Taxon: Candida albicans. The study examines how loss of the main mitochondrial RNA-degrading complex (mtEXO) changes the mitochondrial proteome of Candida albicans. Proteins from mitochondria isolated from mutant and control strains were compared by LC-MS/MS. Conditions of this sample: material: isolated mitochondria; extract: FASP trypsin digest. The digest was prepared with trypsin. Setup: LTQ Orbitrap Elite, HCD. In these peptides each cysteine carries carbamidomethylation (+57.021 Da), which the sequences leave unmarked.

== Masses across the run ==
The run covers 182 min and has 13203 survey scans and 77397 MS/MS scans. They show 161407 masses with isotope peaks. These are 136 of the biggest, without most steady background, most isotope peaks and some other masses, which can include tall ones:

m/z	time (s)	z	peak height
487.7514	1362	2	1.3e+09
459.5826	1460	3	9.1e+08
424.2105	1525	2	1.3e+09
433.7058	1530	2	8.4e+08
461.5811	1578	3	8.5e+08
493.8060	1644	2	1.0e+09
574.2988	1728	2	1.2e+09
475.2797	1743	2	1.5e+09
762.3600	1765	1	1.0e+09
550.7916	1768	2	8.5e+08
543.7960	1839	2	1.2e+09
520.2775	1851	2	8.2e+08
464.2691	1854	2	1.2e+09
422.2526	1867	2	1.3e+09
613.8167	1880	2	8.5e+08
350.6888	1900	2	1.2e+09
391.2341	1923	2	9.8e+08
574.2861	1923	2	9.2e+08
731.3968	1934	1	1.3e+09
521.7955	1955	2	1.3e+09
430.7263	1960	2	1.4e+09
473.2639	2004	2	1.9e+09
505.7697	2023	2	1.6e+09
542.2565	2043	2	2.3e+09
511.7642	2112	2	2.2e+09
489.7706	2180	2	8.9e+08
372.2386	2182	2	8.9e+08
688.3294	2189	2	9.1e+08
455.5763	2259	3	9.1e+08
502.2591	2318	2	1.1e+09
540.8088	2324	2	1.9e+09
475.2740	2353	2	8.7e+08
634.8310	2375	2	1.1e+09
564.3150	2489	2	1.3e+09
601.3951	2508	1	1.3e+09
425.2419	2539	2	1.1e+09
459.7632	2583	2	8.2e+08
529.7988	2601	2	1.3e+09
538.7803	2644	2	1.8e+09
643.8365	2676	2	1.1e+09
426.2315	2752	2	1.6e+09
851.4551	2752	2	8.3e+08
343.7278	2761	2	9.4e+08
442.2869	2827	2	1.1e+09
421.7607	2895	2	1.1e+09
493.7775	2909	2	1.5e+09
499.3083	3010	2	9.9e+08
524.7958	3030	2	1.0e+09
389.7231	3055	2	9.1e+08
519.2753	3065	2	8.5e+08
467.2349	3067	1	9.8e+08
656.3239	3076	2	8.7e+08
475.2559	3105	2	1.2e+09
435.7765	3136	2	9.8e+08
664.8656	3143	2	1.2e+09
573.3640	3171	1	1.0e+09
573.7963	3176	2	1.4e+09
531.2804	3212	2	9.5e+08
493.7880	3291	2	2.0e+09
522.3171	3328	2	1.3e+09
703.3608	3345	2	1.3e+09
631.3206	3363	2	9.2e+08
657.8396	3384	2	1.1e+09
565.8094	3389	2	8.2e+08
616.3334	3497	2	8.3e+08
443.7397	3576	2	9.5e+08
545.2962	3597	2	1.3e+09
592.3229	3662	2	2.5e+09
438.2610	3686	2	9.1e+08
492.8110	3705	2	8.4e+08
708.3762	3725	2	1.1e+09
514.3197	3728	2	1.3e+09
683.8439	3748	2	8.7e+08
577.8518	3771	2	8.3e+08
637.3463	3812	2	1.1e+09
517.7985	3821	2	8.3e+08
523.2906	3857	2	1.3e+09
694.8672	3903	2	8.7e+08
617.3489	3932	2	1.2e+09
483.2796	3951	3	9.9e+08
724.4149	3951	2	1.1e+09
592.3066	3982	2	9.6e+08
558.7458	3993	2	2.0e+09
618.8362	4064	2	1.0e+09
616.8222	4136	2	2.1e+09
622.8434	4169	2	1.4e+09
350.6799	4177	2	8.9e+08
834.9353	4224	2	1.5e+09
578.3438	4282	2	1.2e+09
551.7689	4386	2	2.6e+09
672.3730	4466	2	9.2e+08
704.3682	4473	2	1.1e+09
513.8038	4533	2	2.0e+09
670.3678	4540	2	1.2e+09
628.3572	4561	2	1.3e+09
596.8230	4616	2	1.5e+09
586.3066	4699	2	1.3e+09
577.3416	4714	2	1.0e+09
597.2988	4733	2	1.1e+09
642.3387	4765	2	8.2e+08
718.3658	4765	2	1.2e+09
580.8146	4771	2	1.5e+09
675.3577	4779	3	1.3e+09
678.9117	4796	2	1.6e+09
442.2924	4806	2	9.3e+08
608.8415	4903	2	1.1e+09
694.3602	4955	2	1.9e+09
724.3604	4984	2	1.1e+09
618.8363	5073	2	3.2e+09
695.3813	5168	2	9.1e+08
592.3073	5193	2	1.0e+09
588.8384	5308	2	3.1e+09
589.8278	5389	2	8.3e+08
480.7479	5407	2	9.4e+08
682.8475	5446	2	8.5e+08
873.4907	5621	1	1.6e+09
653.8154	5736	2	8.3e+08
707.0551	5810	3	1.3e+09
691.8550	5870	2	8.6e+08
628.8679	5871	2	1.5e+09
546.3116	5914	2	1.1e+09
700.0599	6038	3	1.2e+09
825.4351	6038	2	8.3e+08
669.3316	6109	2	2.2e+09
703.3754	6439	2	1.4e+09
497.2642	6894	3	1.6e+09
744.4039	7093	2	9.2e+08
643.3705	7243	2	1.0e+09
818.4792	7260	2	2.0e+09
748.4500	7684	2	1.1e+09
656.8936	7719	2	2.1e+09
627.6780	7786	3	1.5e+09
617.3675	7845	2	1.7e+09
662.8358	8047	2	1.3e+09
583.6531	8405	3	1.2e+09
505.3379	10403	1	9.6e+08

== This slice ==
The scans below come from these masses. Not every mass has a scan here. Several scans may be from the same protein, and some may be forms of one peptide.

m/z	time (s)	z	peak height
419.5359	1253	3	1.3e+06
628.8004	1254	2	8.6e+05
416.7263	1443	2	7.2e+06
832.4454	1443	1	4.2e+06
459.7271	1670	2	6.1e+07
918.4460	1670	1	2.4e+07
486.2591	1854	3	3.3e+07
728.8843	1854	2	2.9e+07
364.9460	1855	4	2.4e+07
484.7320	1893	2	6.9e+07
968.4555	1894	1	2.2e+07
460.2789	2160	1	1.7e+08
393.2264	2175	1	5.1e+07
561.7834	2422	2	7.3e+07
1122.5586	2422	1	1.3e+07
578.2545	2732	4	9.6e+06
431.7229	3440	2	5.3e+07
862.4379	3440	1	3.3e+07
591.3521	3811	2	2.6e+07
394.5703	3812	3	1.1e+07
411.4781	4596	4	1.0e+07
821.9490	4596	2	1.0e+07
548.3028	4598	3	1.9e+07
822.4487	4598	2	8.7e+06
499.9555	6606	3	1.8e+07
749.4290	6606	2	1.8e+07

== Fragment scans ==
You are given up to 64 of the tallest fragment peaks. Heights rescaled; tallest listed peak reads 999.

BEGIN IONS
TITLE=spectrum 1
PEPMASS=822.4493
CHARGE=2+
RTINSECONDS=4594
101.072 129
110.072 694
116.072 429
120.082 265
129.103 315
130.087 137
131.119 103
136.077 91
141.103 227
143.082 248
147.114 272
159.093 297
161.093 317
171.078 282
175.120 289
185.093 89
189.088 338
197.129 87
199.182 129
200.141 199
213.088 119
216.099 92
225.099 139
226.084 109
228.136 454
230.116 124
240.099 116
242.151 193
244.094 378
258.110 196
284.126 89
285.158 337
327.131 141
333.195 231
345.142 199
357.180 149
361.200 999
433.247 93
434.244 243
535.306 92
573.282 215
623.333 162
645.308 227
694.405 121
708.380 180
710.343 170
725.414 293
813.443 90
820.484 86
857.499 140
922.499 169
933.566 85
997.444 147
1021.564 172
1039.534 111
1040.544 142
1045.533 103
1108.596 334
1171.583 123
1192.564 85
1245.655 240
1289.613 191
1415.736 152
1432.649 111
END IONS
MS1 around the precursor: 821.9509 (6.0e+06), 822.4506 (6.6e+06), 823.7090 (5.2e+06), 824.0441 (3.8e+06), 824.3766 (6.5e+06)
Best match: NIGIHSVVIHPDWR at M+1 (confidence 99%)
Ions assigned:
mz,ion
175.12,y1
361.20,y2
573.28,y4
710.34,y5
922.50,y7
1021.56,y8
1108.60,y9
1245.66,y10
623.33,y10^2
708.38,y12^2
228.14,b2
285.16,b3
535.31,b5
933.57,b9
200.14,a2
813.44,prec-NH3^2
185.09,internal PD-CO
213.09,internal PD
225.10,internal HS
110.07,H immonium
159.09,W immonium

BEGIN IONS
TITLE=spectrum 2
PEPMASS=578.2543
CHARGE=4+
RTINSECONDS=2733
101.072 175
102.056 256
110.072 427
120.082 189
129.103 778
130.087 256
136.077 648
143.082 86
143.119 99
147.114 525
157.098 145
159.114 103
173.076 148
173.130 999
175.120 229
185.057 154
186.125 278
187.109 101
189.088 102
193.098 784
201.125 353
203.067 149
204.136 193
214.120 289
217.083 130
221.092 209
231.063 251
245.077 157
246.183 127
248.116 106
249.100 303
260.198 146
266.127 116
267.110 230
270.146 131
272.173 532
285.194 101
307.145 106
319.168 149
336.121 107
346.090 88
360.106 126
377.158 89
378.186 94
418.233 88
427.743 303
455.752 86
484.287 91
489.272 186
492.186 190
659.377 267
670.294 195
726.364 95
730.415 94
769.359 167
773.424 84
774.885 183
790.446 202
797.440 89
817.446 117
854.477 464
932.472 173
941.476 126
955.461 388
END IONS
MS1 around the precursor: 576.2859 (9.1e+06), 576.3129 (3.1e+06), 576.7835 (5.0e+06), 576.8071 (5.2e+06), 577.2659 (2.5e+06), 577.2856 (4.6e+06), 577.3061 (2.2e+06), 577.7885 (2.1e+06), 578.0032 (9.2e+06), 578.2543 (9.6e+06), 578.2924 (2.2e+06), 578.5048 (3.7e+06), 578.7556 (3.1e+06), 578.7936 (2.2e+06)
Best match: QHQDEDDDDDELPSHSSVLK at M+1 (confidence 90%)
Ions assigned:
mz,ion
147.11,y1
260.20,y2
854.48,y8
427.74,y8^2
484.29,y9^2
266.13,b2
129.10,y1-H2O
130.09,y1-NH3
248.12,b2-H2O
249.10,b2-NH3
377.16,b3-NH3
492.19,b4-NH3
101.07,a1
346.09,internal DDD
360.11,internal DED
102.06,E immonium
110.07,H immonium

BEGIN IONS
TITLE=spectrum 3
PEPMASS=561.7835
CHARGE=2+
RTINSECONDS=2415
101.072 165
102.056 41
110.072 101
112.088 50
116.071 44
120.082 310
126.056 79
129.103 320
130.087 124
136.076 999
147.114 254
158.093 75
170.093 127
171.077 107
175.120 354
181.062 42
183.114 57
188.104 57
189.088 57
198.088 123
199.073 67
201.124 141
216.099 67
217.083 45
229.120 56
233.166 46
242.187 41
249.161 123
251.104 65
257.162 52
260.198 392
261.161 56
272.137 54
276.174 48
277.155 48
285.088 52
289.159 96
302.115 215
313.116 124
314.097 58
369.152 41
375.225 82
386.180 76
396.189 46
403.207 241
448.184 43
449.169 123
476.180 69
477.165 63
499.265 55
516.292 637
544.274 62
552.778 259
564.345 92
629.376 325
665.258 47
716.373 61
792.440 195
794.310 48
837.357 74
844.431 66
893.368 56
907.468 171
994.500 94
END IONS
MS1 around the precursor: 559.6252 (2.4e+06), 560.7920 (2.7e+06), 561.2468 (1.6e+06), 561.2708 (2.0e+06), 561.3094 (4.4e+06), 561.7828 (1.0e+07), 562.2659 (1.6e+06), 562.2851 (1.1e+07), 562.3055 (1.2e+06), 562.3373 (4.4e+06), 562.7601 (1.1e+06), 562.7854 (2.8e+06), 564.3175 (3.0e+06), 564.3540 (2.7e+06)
Best match: QSDYIINNR (confidence 99%)
Ions assigned:
mz,ion
175.12,y1
403.21,y3
516.29,y4
629.38,y5
792.44,y6
907.47,y7
994.50,y8
216.10,b2
158.09,y1-NH3
272.14,y2-NH3
386.18,y3-NH3
499.27,y4-NH3
198.09,b2-H2O
199.07,b2-NH3
313.12,b3-H2O
314.10,b3-NH3
476.18,b4-H2O
477.17,b4-NH3
101.07,a1
188.10,a2
552.78,prec-H2O^2
249.16,internal YI-CO
277.16,internal YI
112.09,R-NH3 immonium
136.08,Y immonium

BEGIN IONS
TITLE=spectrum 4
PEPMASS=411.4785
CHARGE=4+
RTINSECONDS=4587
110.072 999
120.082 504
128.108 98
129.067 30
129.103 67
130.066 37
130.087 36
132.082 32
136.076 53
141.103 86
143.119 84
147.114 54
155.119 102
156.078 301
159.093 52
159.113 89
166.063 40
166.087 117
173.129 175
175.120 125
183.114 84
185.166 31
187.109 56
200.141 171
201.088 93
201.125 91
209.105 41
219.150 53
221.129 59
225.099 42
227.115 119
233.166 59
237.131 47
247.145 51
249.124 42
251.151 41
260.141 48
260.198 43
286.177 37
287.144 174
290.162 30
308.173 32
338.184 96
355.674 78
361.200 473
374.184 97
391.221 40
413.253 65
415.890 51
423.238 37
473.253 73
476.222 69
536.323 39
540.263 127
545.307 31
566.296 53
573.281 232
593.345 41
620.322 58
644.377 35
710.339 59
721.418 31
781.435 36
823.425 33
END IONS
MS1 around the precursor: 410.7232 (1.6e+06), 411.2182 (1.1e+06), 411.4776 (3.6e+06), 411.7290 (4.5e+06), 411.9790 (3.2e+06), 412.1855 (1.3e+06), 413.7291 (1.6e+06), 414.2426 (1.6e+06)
Best match: NIGIHSVVIHPDWR (confidence 99%)
Ions assigned:
mz,ion
175.12,y1
361.20,y2
573.28,y4
287.14,y4^2
710.34,y5
355.67,y5^2
823.43,y6
308.17,y7^3
415.89,y10^3
200.14,a2
286.18,internal SVV
338.18,internal IHS
423.24,internal HSVV
110.07,H immonium
159.09,W immonium

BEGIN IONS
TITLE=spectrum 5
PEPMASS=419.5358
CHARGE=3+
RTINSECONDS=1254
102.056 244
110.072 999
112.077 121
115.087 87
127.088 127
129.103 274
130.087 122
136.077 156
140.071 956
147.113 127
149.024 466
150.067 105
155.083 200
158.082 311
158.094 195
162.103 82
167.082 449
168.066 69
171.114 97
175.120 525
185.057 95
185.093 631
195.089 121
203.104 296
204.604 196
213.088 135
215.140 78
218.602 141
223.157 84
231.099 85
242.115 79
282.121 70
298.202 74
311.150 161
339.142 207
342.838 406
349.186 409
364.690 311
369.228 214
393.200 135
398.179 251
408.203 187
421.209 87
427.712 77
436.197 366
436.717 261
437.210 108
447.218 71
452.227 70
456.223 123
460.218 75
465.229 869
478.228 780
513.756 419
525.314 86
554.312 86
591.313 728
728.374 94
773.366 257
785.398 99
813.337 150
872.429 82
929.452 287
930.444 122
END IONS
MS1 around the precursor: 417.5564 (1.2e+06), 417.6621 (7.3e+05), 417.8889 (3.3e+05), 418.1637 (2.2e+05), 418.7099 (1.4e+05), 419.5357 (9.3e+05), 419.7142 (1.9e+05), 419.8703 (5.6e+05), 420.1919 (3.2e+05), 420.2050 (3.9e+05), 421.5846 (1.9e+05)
Best match: ETPGSGHIESSR (confidence 99%)
Ions assigned:
mz,ion
175.12,y1
349.19,y3
478.23,y4
591.31,y5
728.37,y6
364.69,y6^2
785.40,y7
393.20,y7^2
872.43,y8
436.72,y8^2
929.45,y9
465.23,y9^2
513.76,y10^2
342.84,y10^3
231.10,b2
158.09,y1-NH3
460.22,y4-H2O
427.71,y8-H2O^2
456.22,y9-H2O^2
213.09,b2-H2O
102.06,a1
203.10,a2
127.09,internal PG-CO
155.08,internal PG
195.09,internal GH
242.12,internal PGS
282.12,internal SGH
339.14,internal GSGH
436.20,internal PGSGH
110.07,H immonium

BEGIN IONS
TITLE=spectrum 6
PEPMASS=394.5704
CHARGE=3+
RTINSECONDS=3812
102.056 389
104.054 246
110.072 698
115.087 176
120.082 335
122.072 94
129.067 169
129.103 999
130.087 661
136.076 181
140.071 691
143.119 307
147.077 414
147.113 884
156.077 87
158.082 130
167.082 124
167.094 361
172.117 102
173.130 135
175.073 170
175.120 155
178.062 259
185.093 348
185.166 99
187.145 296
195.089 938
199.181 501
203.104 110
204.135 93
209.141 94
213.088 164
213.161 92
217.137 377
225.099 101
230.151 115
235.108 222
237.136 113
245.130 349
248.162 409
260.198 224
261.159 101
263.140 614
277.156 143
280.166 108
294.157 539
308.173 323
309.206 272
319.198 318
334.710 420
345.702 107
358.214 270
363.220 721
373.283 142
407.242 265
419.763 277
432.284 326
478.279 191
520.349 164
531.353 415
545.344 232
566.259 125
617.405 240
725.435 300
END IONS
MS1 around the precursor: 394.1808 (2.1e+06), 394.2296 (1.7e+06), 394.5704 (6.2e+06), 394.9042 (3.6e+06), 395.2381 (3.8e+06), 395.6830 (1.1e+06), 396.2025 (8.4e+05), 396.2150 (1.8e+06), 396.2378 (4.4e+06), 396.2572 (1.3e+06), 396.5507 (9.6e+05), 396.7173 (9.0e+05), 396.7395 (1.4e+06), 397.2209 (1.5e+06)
Best match: ETLIGHVIATK (confidence 99%)
Ions assigned:
mz,ion
147.11,y1
248.16,y2
319.20,y3
432.28,y4
531.35,y5
334.71,y6^2
725.44,y7
363.22,y7^2
419.76,y8^2
129.10,y1-H2O
130.09,y1-NH3
230.15,y2-H2O
213.09,b2-H2O
102.06,a1
203.10,a2
294.16,internal GHV
308.17,internal IGH
407.24,internal IGHV
110.07,H immonium

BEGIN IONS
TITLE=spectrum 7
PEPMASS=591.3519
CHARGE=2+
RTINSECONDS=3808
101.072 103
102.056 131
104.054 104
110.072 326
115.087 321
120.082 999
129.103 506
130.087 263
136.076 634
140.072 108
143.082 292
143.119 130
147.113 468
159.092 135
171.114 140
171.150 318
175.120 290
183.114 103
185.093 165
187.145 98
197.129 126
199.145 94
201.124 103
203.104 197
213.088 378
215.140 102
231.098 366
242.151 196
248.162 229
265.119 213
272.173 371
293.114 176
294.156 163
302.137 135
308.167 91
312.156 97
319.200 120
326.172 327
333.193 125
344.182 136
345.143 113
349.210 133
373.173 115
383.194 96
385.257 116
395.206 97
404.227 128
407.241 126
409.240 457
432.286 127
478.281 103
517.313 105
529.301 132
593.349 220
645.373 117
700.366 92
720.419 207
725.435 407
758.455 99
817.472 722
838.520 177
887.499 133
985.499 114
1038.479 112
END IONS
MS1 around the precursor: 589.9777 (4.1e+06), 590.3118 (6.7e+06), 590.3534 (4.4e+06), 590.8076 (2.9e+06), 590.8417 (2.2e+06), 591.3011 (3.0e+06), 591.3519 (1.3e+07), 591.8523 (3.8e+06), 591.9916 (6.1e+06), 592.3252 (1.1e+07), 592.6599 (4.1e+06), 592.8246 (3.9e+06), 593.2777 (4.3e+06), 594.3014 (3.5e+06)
The same neutral mass as scan 6, at another charge and at about the same time. Shared peaks include scan 6's y1, y2, y3, y4 and y7.
Best match: ETLIGHVIATK (confidence 95%)
Ions assigned:
mz,ion
147.11,y1
248.16,y2
319.20,y3
432.29,y4
725.44,y7
838.52,y8
231.10,b2
344.18,b3
129.10,y1-H2O
130.09,y1-NH3
213.09,b2-H2O
102.06,a1
203.10,a2
294.16,internal GHV
407.24,internal IGHV
110.07,H immonium
Likely co-fragmented peptide: AASDVAVTELPPTHPIR (3+, m/z 591.99): b2 143.08, y1 175.12, b4 345.14, y3 385.26, y6 720.42, y7 817.47

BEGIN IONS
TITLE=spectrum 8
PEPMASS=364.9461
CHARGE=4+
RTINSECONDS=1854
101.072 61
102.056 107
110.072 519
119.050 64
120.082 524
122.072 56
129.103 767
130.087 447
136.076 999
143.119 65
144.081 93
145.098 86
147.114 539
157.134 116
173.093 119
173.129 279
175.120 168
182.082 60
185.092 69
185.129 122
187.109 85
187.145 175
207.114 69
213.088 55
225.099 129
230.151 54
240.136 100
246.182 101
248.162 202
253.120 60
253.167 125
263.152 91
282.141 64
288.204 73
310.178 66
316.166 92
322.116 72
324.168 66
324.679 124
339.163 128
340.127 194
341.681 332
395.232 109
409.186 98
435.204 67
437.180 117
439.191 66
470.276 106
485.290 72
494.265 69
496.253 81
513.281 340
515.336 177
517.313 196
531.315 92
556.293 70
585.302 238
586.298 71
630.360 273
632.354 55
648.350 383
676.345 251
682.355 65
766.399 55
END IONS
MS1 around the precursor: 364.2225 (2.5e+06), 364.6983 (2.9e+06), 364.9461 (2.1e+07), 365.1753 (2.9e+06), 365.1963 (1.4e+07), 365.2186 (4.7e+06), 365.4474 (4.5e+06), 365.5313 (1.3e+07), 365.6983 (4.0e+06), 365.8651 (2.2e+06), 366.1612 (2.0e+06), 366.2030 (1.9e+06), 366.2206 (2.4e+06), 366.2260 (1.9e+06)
Best match: LRENYVPDSHVK (confidence 99%)
Ions assigned:
mz,ion
147.11,y1
246.18,y2
470.28,y4
585.30,y5
682.36,y6
341.68,y6^2
513.28,b4
676.35,b5
129.10,y1-H2O
130.09,y1-NH3
253.17,b2-NH3
496.25,b4-NH3
648.35,a5
322.12,internal DSH-H2O
324.17,internal SHV
340.13,internal DSH
437.18,internal PDSH
102.06,E immonium
110.07,H immonium
136.08,Y immonium

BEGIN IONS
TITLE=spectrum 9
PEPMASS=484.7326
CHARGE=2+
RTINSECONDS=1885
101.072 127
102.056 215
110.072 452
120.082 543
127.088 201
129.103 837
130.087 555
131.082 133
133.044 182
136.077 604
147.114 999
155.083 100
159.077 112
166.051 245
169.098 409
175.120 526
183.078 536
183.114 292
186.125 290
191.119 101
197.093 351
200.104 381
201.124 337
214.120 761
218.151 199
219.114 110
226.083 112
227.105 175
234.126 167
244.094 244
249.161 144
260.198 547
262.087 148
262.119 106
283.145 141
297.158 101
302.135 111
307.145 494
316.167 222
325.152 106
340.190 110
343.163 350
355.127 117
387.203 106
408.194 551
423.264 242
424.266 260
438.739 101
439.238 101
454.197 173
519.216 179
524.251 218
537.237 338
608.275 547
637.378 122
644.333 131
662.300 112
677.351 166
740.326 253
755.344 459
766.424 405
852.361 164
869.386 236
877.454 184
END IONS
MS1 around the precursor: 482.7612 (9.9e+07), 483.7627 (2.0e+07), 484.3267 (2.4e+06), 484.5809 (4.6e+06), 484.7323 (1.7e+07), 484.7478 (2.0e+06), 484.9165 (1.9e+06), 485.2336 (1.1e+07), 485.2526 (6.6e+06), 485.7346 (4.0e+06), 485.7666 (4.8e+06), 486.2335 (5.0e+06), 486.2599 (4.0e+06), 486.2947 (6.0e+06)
Best match: VNFAETCK (confidence 99%)
Ions assigned:
mz,ion
147.11,y1
307.15,y2
408.19,y3
537.24,y4
608.28,y5
755.34,y6
869.39,y7
214.12,b2
129.10,y1-H2O
130.09,y1-NH3
852.36,y7-NH3
197.09,b2-NH3
186.13,a2
302.14,internal AET
102.06,E immonium
120.08,F immonium
133.04,C(cam) immonium

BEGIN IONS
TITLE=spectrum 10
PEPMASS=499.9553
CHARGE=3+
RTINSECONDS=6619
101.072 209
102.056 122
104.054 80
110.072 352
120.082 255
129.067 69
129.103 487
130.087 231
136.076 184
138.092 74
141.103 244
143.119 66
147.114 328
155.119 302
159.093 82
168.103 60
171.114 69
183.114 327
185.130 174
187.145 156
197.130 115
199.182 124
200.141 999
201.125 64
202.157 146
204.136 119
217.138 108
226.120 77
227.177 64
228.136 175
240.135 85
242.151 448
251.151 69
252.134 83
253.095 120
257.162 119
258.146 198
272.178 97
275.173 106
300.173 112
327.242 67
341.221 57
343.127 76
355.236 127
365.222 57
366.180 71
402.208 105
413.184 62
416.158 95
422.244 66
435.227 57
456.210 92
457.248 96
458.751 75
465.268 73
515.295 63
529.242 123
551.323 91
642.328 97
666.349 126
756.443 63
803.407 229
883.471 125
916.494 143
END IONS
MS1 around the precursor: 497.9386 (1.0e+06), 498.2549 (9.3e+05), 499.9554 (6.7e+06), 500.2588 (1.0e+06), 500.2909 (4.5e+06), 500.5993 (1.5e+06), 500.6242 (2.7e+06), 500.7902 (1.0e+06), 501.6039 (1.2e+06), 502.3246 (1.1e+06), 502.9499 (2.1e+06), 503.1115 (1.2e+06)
Best match: NLGALLLHDYIQK (confidence 99%)
Ions assigned:
mz,ion
147.11,y1
275.17,y2
138.09,y2^2
551.32,y4
666.35,y5
803.41,y6
402.21,y6^2
916.49,y7
458.75,y7^2
515.30,y8^2
228.14,b2
129.10,y1-H2O
130.09,y1-NH3
258.15,y2-NH3
465.27,b9-H2O^2
200.14,a2
257.16,a3
242.15,internal LGA
355.24,internal LGAL
366.18,internal LHD
416.16,internal HDY
529.24,internal LHDY
101.07,Q immonium
110.07,H immonium
136.08,Y immonium

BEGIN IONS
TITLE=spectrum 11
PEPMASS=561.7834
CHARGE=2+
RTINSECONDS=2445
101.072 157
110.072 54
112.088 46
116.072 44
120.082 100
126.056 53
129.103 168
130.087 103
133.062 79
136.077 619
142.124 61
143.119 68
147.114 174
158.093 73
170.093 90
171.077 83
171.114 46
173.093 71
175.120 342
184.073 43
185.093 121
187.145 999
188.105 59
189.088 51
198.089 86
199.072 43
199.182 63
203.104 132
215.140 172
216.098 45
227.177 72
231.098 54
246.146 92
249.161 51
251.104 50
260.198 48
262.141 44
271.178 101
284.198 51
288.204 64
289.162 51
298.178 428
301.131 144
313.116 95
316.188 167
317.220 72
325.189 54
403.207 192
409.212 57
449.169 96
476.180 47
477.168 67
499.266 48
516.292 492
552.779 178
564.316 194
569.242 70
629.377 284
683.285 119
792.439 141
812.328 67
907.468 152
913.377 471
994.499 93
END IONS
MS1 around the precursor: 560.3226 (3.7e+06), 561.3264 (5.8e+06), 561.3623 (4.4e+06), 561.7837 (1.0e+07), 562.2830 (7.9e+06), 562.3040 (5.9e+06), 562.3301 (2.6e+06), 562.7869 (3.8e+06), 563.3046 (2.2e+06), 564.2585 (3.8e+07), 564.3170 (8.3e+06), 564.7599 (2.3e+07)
Same precursor as scan 3. Shared peaks include that scan's b2, y1, y3, y4, y5, y6, y7 and y8.
Best match: QSDYIINNR (confidence 99%)
Ions assigned:
mz,ion
175.12,y1
289.16,y2
403.21,y3
516.29,y4
629.38,y5
792.44,y6
907.47,y7
994.50,y8
216.10,b2
158.09,y1-NH3
499.27,y4-NH3
198.09,b2-H2O
199.07,b2-NH3
313.12,b3-H2O
476.18,b4-H2O
477.17,b4-NH3
101.07,a1
188.11,a2
552.78,prec-H2O^2
112.09,R-NH3 immonium
136.08,Y immonium

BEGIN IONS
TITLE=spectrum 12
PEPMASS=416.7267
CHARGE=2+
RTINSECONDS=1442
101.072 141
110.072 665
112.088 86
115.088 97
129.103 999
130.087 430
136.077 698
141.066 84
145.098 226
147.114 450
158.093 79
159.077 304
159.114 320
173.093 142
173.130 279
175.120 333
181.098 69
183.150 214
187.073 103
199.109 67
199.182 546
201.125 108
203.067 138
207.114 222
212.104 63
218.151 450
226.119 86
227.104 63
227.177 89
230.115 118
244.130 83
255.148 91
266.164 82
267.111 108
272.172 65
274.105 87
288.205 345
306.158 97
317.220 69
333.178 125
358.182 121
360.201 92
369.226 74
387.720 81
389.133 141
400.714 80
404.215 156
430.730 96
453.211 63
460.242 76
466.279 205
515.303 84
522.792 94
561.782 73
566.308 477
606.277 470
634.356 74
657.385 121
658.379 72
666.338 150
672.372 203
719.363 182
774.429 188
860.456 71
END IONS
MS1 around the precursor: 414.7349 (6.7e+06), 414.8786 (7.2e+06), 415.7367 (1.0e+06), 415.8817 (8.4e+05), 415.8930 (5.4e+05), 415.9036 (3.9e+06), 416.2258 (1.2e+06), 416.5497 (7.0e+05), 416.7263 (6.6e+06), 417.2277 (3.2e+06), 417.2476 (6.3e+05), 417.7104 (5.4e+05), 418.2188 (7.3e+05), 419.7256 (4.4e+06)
Best match: ILSDADAK (confidence 99%)
Ions assigned:
mz,ion
147.11,y1
218.15,y2
333.18,y3
404.22,y4
606.28,y6
719.36,y7
227.18,b2
129.10,y1-H2O
130.09,y1-NH3
201.13,y2-NH3
199.18,a2
274.11,internal SDA
389.13,internal SDAD

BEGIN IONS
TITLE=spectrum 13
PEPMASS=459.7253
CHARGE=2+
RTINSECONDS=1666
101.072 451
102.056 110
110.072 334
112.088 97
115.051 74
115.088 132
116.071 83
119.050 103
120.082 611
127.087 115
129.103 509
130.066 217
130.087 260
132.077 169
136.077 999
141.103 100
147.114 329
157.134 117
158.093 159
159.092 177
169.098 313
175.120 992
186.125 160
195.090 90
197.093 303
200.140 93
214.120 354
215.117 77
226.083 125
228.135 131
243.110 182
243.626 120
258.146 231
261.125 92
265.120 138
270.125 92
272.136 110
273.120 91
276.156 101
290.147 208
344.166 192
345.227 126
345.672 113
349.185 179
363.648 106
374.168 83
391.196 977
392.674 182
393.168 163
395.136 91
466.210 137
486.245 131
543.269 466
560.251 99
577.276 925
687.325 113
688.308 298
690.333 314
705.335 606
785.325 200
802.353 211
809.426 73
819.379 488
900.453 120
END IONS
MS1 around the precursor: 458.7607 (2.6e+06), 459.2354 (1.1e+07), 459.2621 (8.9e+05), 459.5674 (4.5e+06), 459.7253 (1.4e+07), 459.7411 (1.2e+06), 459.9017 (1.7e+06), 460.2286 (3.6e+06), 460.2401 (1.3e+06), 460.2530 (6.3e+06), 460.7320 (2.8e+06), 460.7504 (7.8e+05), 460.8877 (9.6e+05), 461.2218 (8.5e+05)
Best match: VNQWTDR (confidence 99%)
Ions assigned:
mz,ion
175.12,y1
290.15,y2
391.20,y3
577.28,y4
705.34,y5
819.38,y6
214.12,b2
158.09,y1-NH3
272.14,y2-H2O
273.12,y2-NH3
374.17,y3-NH3
560.25,y4-NH3
687.33,y5-H2O
688.31,y5-NH3
344.17,y5-H2O^2
802.35,y6-NH3
197.09,b2-NH3
186.13,a2
215.12,internal NQ-CO
243.11,internal NQ
101.07,Q immonium
112.09,R-NH3 immonium
159.09,W immonium

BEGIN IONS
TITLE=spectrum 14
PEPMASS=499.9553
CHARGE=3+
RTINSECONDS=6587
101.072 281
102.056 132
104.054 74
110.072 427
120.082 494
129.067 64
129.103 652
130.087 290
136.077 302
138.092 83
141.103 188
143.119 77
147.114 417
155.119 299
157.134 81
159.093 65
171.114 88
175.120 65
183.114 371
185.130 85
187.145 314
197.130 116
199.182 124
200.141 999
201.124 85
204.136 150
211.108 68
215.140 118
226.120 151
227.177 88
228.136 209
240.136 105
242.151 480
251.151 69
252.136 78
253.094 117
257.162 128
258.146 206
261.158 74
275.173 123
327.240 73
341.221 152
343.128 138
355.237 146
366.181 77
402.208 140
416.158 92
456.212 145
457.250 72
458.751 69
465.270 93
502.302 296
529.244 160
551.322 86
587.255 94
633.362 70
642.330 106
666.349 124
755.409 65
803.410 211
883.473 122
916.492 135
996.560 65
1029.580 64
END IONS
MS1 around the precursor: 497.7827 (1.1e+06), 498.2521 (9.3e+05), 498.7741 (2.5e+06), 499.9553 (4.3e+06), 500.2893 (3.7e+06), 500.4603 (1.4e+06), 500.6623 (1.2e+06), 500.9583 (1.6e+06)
The same precursor as scan 10. Shared peaks include scan 10's y2, y2^2, y4, y5, y6, y6^2, y7 and y7^2.
Best match: NLGALLLHDYIQK (confidence 99%)
Ions assigned:
mz,ion
147.11,y1
275.17,y2
138.09,y2^2
551.32,y4
666.35,y5
803.41,y6
402.21,y6^2
916.49,y7
458.75,y7^2
1029.58,y8
228.14,b2
129.10,y1-H2O
130.09,y1-NH3
258.15,y2-NH3
211.11,b2-NH3
465.27,b9-H2O^2
200.14,a2
257.16,a3
242.15,internal LGA
355.24,internal LGAL
366.18,internal LHD
416.16,internal HDY
529.24,internal LHDY
101.07,Q immonium
110.07,H immonium
136.08,Y immonium

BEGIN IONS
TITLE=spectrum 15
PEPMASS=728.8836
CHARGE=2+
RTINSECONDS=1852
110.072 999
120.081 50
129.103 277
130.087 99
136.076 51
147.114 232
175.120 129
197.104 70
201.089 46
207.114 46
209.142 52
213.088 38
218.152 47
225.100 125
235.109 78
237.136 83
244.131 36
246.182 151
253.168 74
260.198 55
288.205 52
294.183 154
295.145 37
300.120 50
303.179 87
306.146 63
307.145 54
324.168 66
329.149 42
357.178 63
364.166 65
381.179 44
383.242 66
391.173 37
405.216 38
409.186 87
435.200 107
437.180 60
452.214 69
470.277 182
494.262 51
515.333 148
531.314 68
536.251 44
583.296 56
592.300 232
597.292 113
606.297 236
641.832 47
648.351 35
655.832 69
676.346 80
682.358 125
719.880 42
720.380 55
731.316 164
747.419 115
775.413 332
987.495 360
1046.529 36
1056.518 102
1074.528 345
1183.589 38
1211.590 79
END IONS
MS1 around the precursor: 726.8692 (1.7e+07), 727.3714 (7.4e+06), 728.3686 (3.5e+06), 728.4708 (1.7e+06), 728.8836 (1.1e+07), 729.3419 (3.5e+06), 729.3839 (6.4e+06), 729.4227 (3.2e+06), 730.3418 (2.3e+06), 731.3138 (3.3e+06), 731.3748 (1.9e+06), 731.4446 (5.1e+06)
Same neutral mass as scan 8, at another charge and at about the same time. Recurring here: scan 8's b5, y1, y2, y4 and y6.
Best match: LRENYVPDSHVK (confidence 99%)
Ions assigned:
mz,ion
147.11,y1
246.18,y2
383.24,y3
470.28,y4
682.36,y6
676.35,b5
775.41,b6
987.50,b8
1074.53,b9
1211.59,b10
606.30,b10^2
655.83,b11^2
129.10,y1-H2O
130.09,y1-NH3
253.17,b2-NH3
1056.52,b9-H2O
597.29,b10-H2O^2
648.35,a5
747.42,a6
1046.53,a9
1183.59,a10
719.88,prec-H2O^2
197.10,internal SH-CO
209.14,internal HV-CO
213.09,internal PD
225.10,internal SH
237.14,internal HV
300.12,internal PDS
324.17,internal SHV
437.18,internal PDSH
536.25,internal PDSHV
110.07,H immonium
136.08,Y immonium
720.38,prec-H2O^2 isotope

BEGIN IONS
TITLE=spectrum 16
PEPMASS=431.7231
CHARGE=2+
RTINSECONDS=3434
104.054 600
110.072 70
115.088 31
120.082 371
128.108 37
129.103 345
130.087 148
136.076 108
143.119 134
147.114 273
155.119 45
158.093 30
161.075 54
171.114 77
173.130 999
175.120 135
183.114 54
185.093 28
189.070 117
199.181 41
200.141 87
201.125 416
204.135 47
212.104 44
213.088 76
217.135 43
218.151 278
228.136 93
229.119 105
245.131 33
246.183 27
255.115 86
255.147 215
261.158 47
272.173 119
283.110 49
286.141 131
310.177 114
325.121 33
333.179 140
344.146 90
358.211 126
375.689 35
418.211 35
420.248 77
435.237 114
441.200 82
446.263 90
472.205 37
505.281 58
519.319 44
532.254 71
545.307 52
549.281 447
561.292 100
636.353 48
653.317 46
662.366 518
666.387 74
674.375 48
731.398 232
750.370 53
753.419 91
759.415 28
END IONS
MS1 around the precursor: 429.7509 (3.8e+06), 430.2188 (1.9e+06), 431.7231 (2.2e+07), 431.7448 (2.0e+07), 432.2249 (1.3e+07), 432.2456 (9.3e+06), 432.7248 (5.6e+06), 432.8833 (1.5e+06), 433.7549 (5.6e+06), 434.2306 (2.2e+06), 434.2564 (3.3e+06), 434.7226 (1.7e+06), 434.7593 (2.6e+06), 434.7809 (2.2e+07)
Best match: MGLDIDAK (confidence 99%)
Ions assigned:
mz,ion
147.11,y1
218.15,y2
333.18,y3
446.26,y4
561.29,y5
674.38,y6
731.40,y7
189.07,b2
129.10,y1-H2O
130.09,y1-NH3
200.14,y2-H2O
201.13,y2-NH3
161.08,a2
286.14,internal GLD
344.15,internal DID
104.05,M immonium

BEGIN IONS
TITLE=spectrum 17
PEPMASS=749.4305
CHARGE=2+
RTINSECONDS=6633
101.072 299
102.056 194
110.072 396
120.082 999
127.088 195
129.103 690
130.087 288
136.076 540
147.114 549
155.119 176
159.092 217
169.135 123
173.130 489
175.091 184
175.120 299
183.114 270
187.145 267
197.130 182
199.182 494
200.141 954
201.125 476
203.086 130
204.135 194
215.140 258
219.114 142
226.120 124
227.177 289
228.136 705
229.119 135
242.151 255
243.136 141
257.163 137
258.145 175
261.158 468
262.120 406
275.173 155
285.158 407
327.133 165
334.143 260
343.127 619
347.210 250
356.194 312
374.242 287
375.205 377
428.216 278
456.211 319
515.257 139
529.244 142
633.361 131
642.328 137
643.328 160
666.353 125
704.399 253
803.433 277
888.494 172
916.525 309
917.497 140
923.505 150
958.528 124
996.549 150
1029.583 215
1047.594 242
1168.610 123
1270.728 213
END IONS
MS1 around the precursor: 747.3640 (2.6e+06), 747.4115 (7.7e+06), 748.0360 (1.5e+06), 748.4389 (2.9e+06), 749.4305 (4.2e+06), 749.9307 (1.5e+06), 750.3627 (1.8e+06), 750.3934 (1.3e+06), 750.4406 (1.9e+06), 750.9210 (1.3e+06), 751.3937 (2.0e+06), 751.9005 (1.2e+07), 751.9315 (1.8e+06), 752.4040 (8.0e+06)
The same neutral mass as scan 10, at another charge and at about the same time. Shared peaks include that scan's b2, y1, y2 and y5.
Best match: NLGALLLHDYIQK (confidence 99%)
Ions assigned:
mz,ion
147.11,y1
275.17,y2
666.35,y5
1029.58,y8
1270.73,y11
228.14,b2
285.16,b3
356.19,b4
129.10,y1-H2O
130.09,y1-NH3
258.15,y2-NH3
200.14,a2
257.16,a3
242.15,internal LGA
529.24,internal LHDY
101.07,Q immonium
110.07,H immonium
136.08,Y immonium

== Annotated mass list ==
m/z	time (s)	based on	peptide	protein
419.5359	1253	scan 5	ETPGSGHIESSR	Polyamine acetyltransferase (A0A1D8PFY0)
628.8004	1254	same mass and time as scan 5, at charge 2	ETPGSGHIESSR	Polyamine acetyltransferase (A0A1D8PFY0)
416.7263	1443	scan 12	ILSDADAK	MICOS complex subunit MIC12 (Q59RQ1)
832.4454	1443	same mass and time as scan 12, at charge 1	ILSDADAK	MICOS complex subunit MIC12 (Q59RQ1)
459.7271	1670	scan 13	VNQWTDR	MICOS complex subunit MIC12 (Q59RQ1)
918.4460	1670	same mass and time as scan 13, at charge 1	VNQWTDR	MICOS complex subunit MIC12 (Q59RQ1)
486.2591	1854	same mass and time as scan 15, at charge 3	LRENYVPDSHVK	MICOS complex subunit MIC12 (Q59RQ1)
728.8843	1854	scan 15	LRENYVPDSHVK	MICOS complex subunit MIC12 (Q59RQ1)
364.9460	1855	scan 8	LRENYVPDSHVK	MICOS complex subunit MIC12 (Q59RQ1)
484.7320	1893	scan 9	VNFAETCK	MICOS complex subunit MIC12 (Q59RQ1)
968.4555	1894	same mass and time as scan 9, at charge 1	VNFAETCK	MICOS complex subunit MIC12 (Q59RQ1)
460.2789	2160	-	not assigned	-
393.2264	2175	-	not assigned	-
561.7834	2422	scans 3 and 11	QSDYIINNR	MICOS complex subunit MIC12 (Q59RQ1)
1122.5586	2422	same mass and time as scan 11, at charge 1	QSDYIINNR	MICOS complex subunit MIC12 (Q59RQ1)
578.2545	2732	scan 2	QHQDEDDDDDELPSHSSVLK at M+1	Polyamine acetyltransferase (A0A1D8PFY0)
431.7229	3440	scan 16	MGLDIDAK	MICOS complex subunit MIC12 (Q59RQ1)
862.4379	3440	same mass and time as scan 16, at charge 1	MGLDIDAK	MICOS complex subunit MIC12 (Q59RQ1)
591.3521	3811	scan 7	ETLIGHVIATK	Polyamine acetyltransferase (A0A1D8PFY0)
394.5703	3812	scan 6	ETLIGHVIATK	Polyamine acetyltransferase (A0A1D8PFY0)
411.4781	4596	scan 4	NIGIHSVVIHPDWR	Polyamine acetyltransferase (A0A1D8PFY0)
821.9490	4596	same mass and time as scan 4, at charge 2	NIGIHSVVIHPDWR	Polyamine acetyltransferase (A0A1D8PFY0)
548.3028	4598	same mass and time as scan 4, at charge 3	NIGIHSVVIHPDWR	Polyamine acetyltransferase (A0A1D8PFY0)
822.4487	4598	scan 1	NIGIHSVVIHPDWR at M+1	Polyamine acetyltransferase (A0A1D8PFY0)
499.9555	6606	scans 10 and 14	NLGALLLHDYIQK	Polyamine acetyltransferase (A0A1D8PFY0)
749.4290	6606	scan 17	NLGALLLHDYIQK	Polyamine acetyltransferase (A0A1D8PFY0)

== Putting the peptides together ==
- Scans 1, 2, 4, 5, 6, 7, 10, 14 and 17: 5 peptides of Polyamine acetyltransferase (CAALFM_C114500CA, A0A1D8PFY0). These scans cover residues 78-108, 125-150 and 153-165 of its 220 residues.
- Scans 3, 8, 9, 11, 12, 13, 15 and 16: 6 peptides of MICOS complex subunit MIC12 (CAALFM_CR07370WA, Q59RQ1). These scans cover residues 38-66, 71-78 and 100-114 of its 127 residues.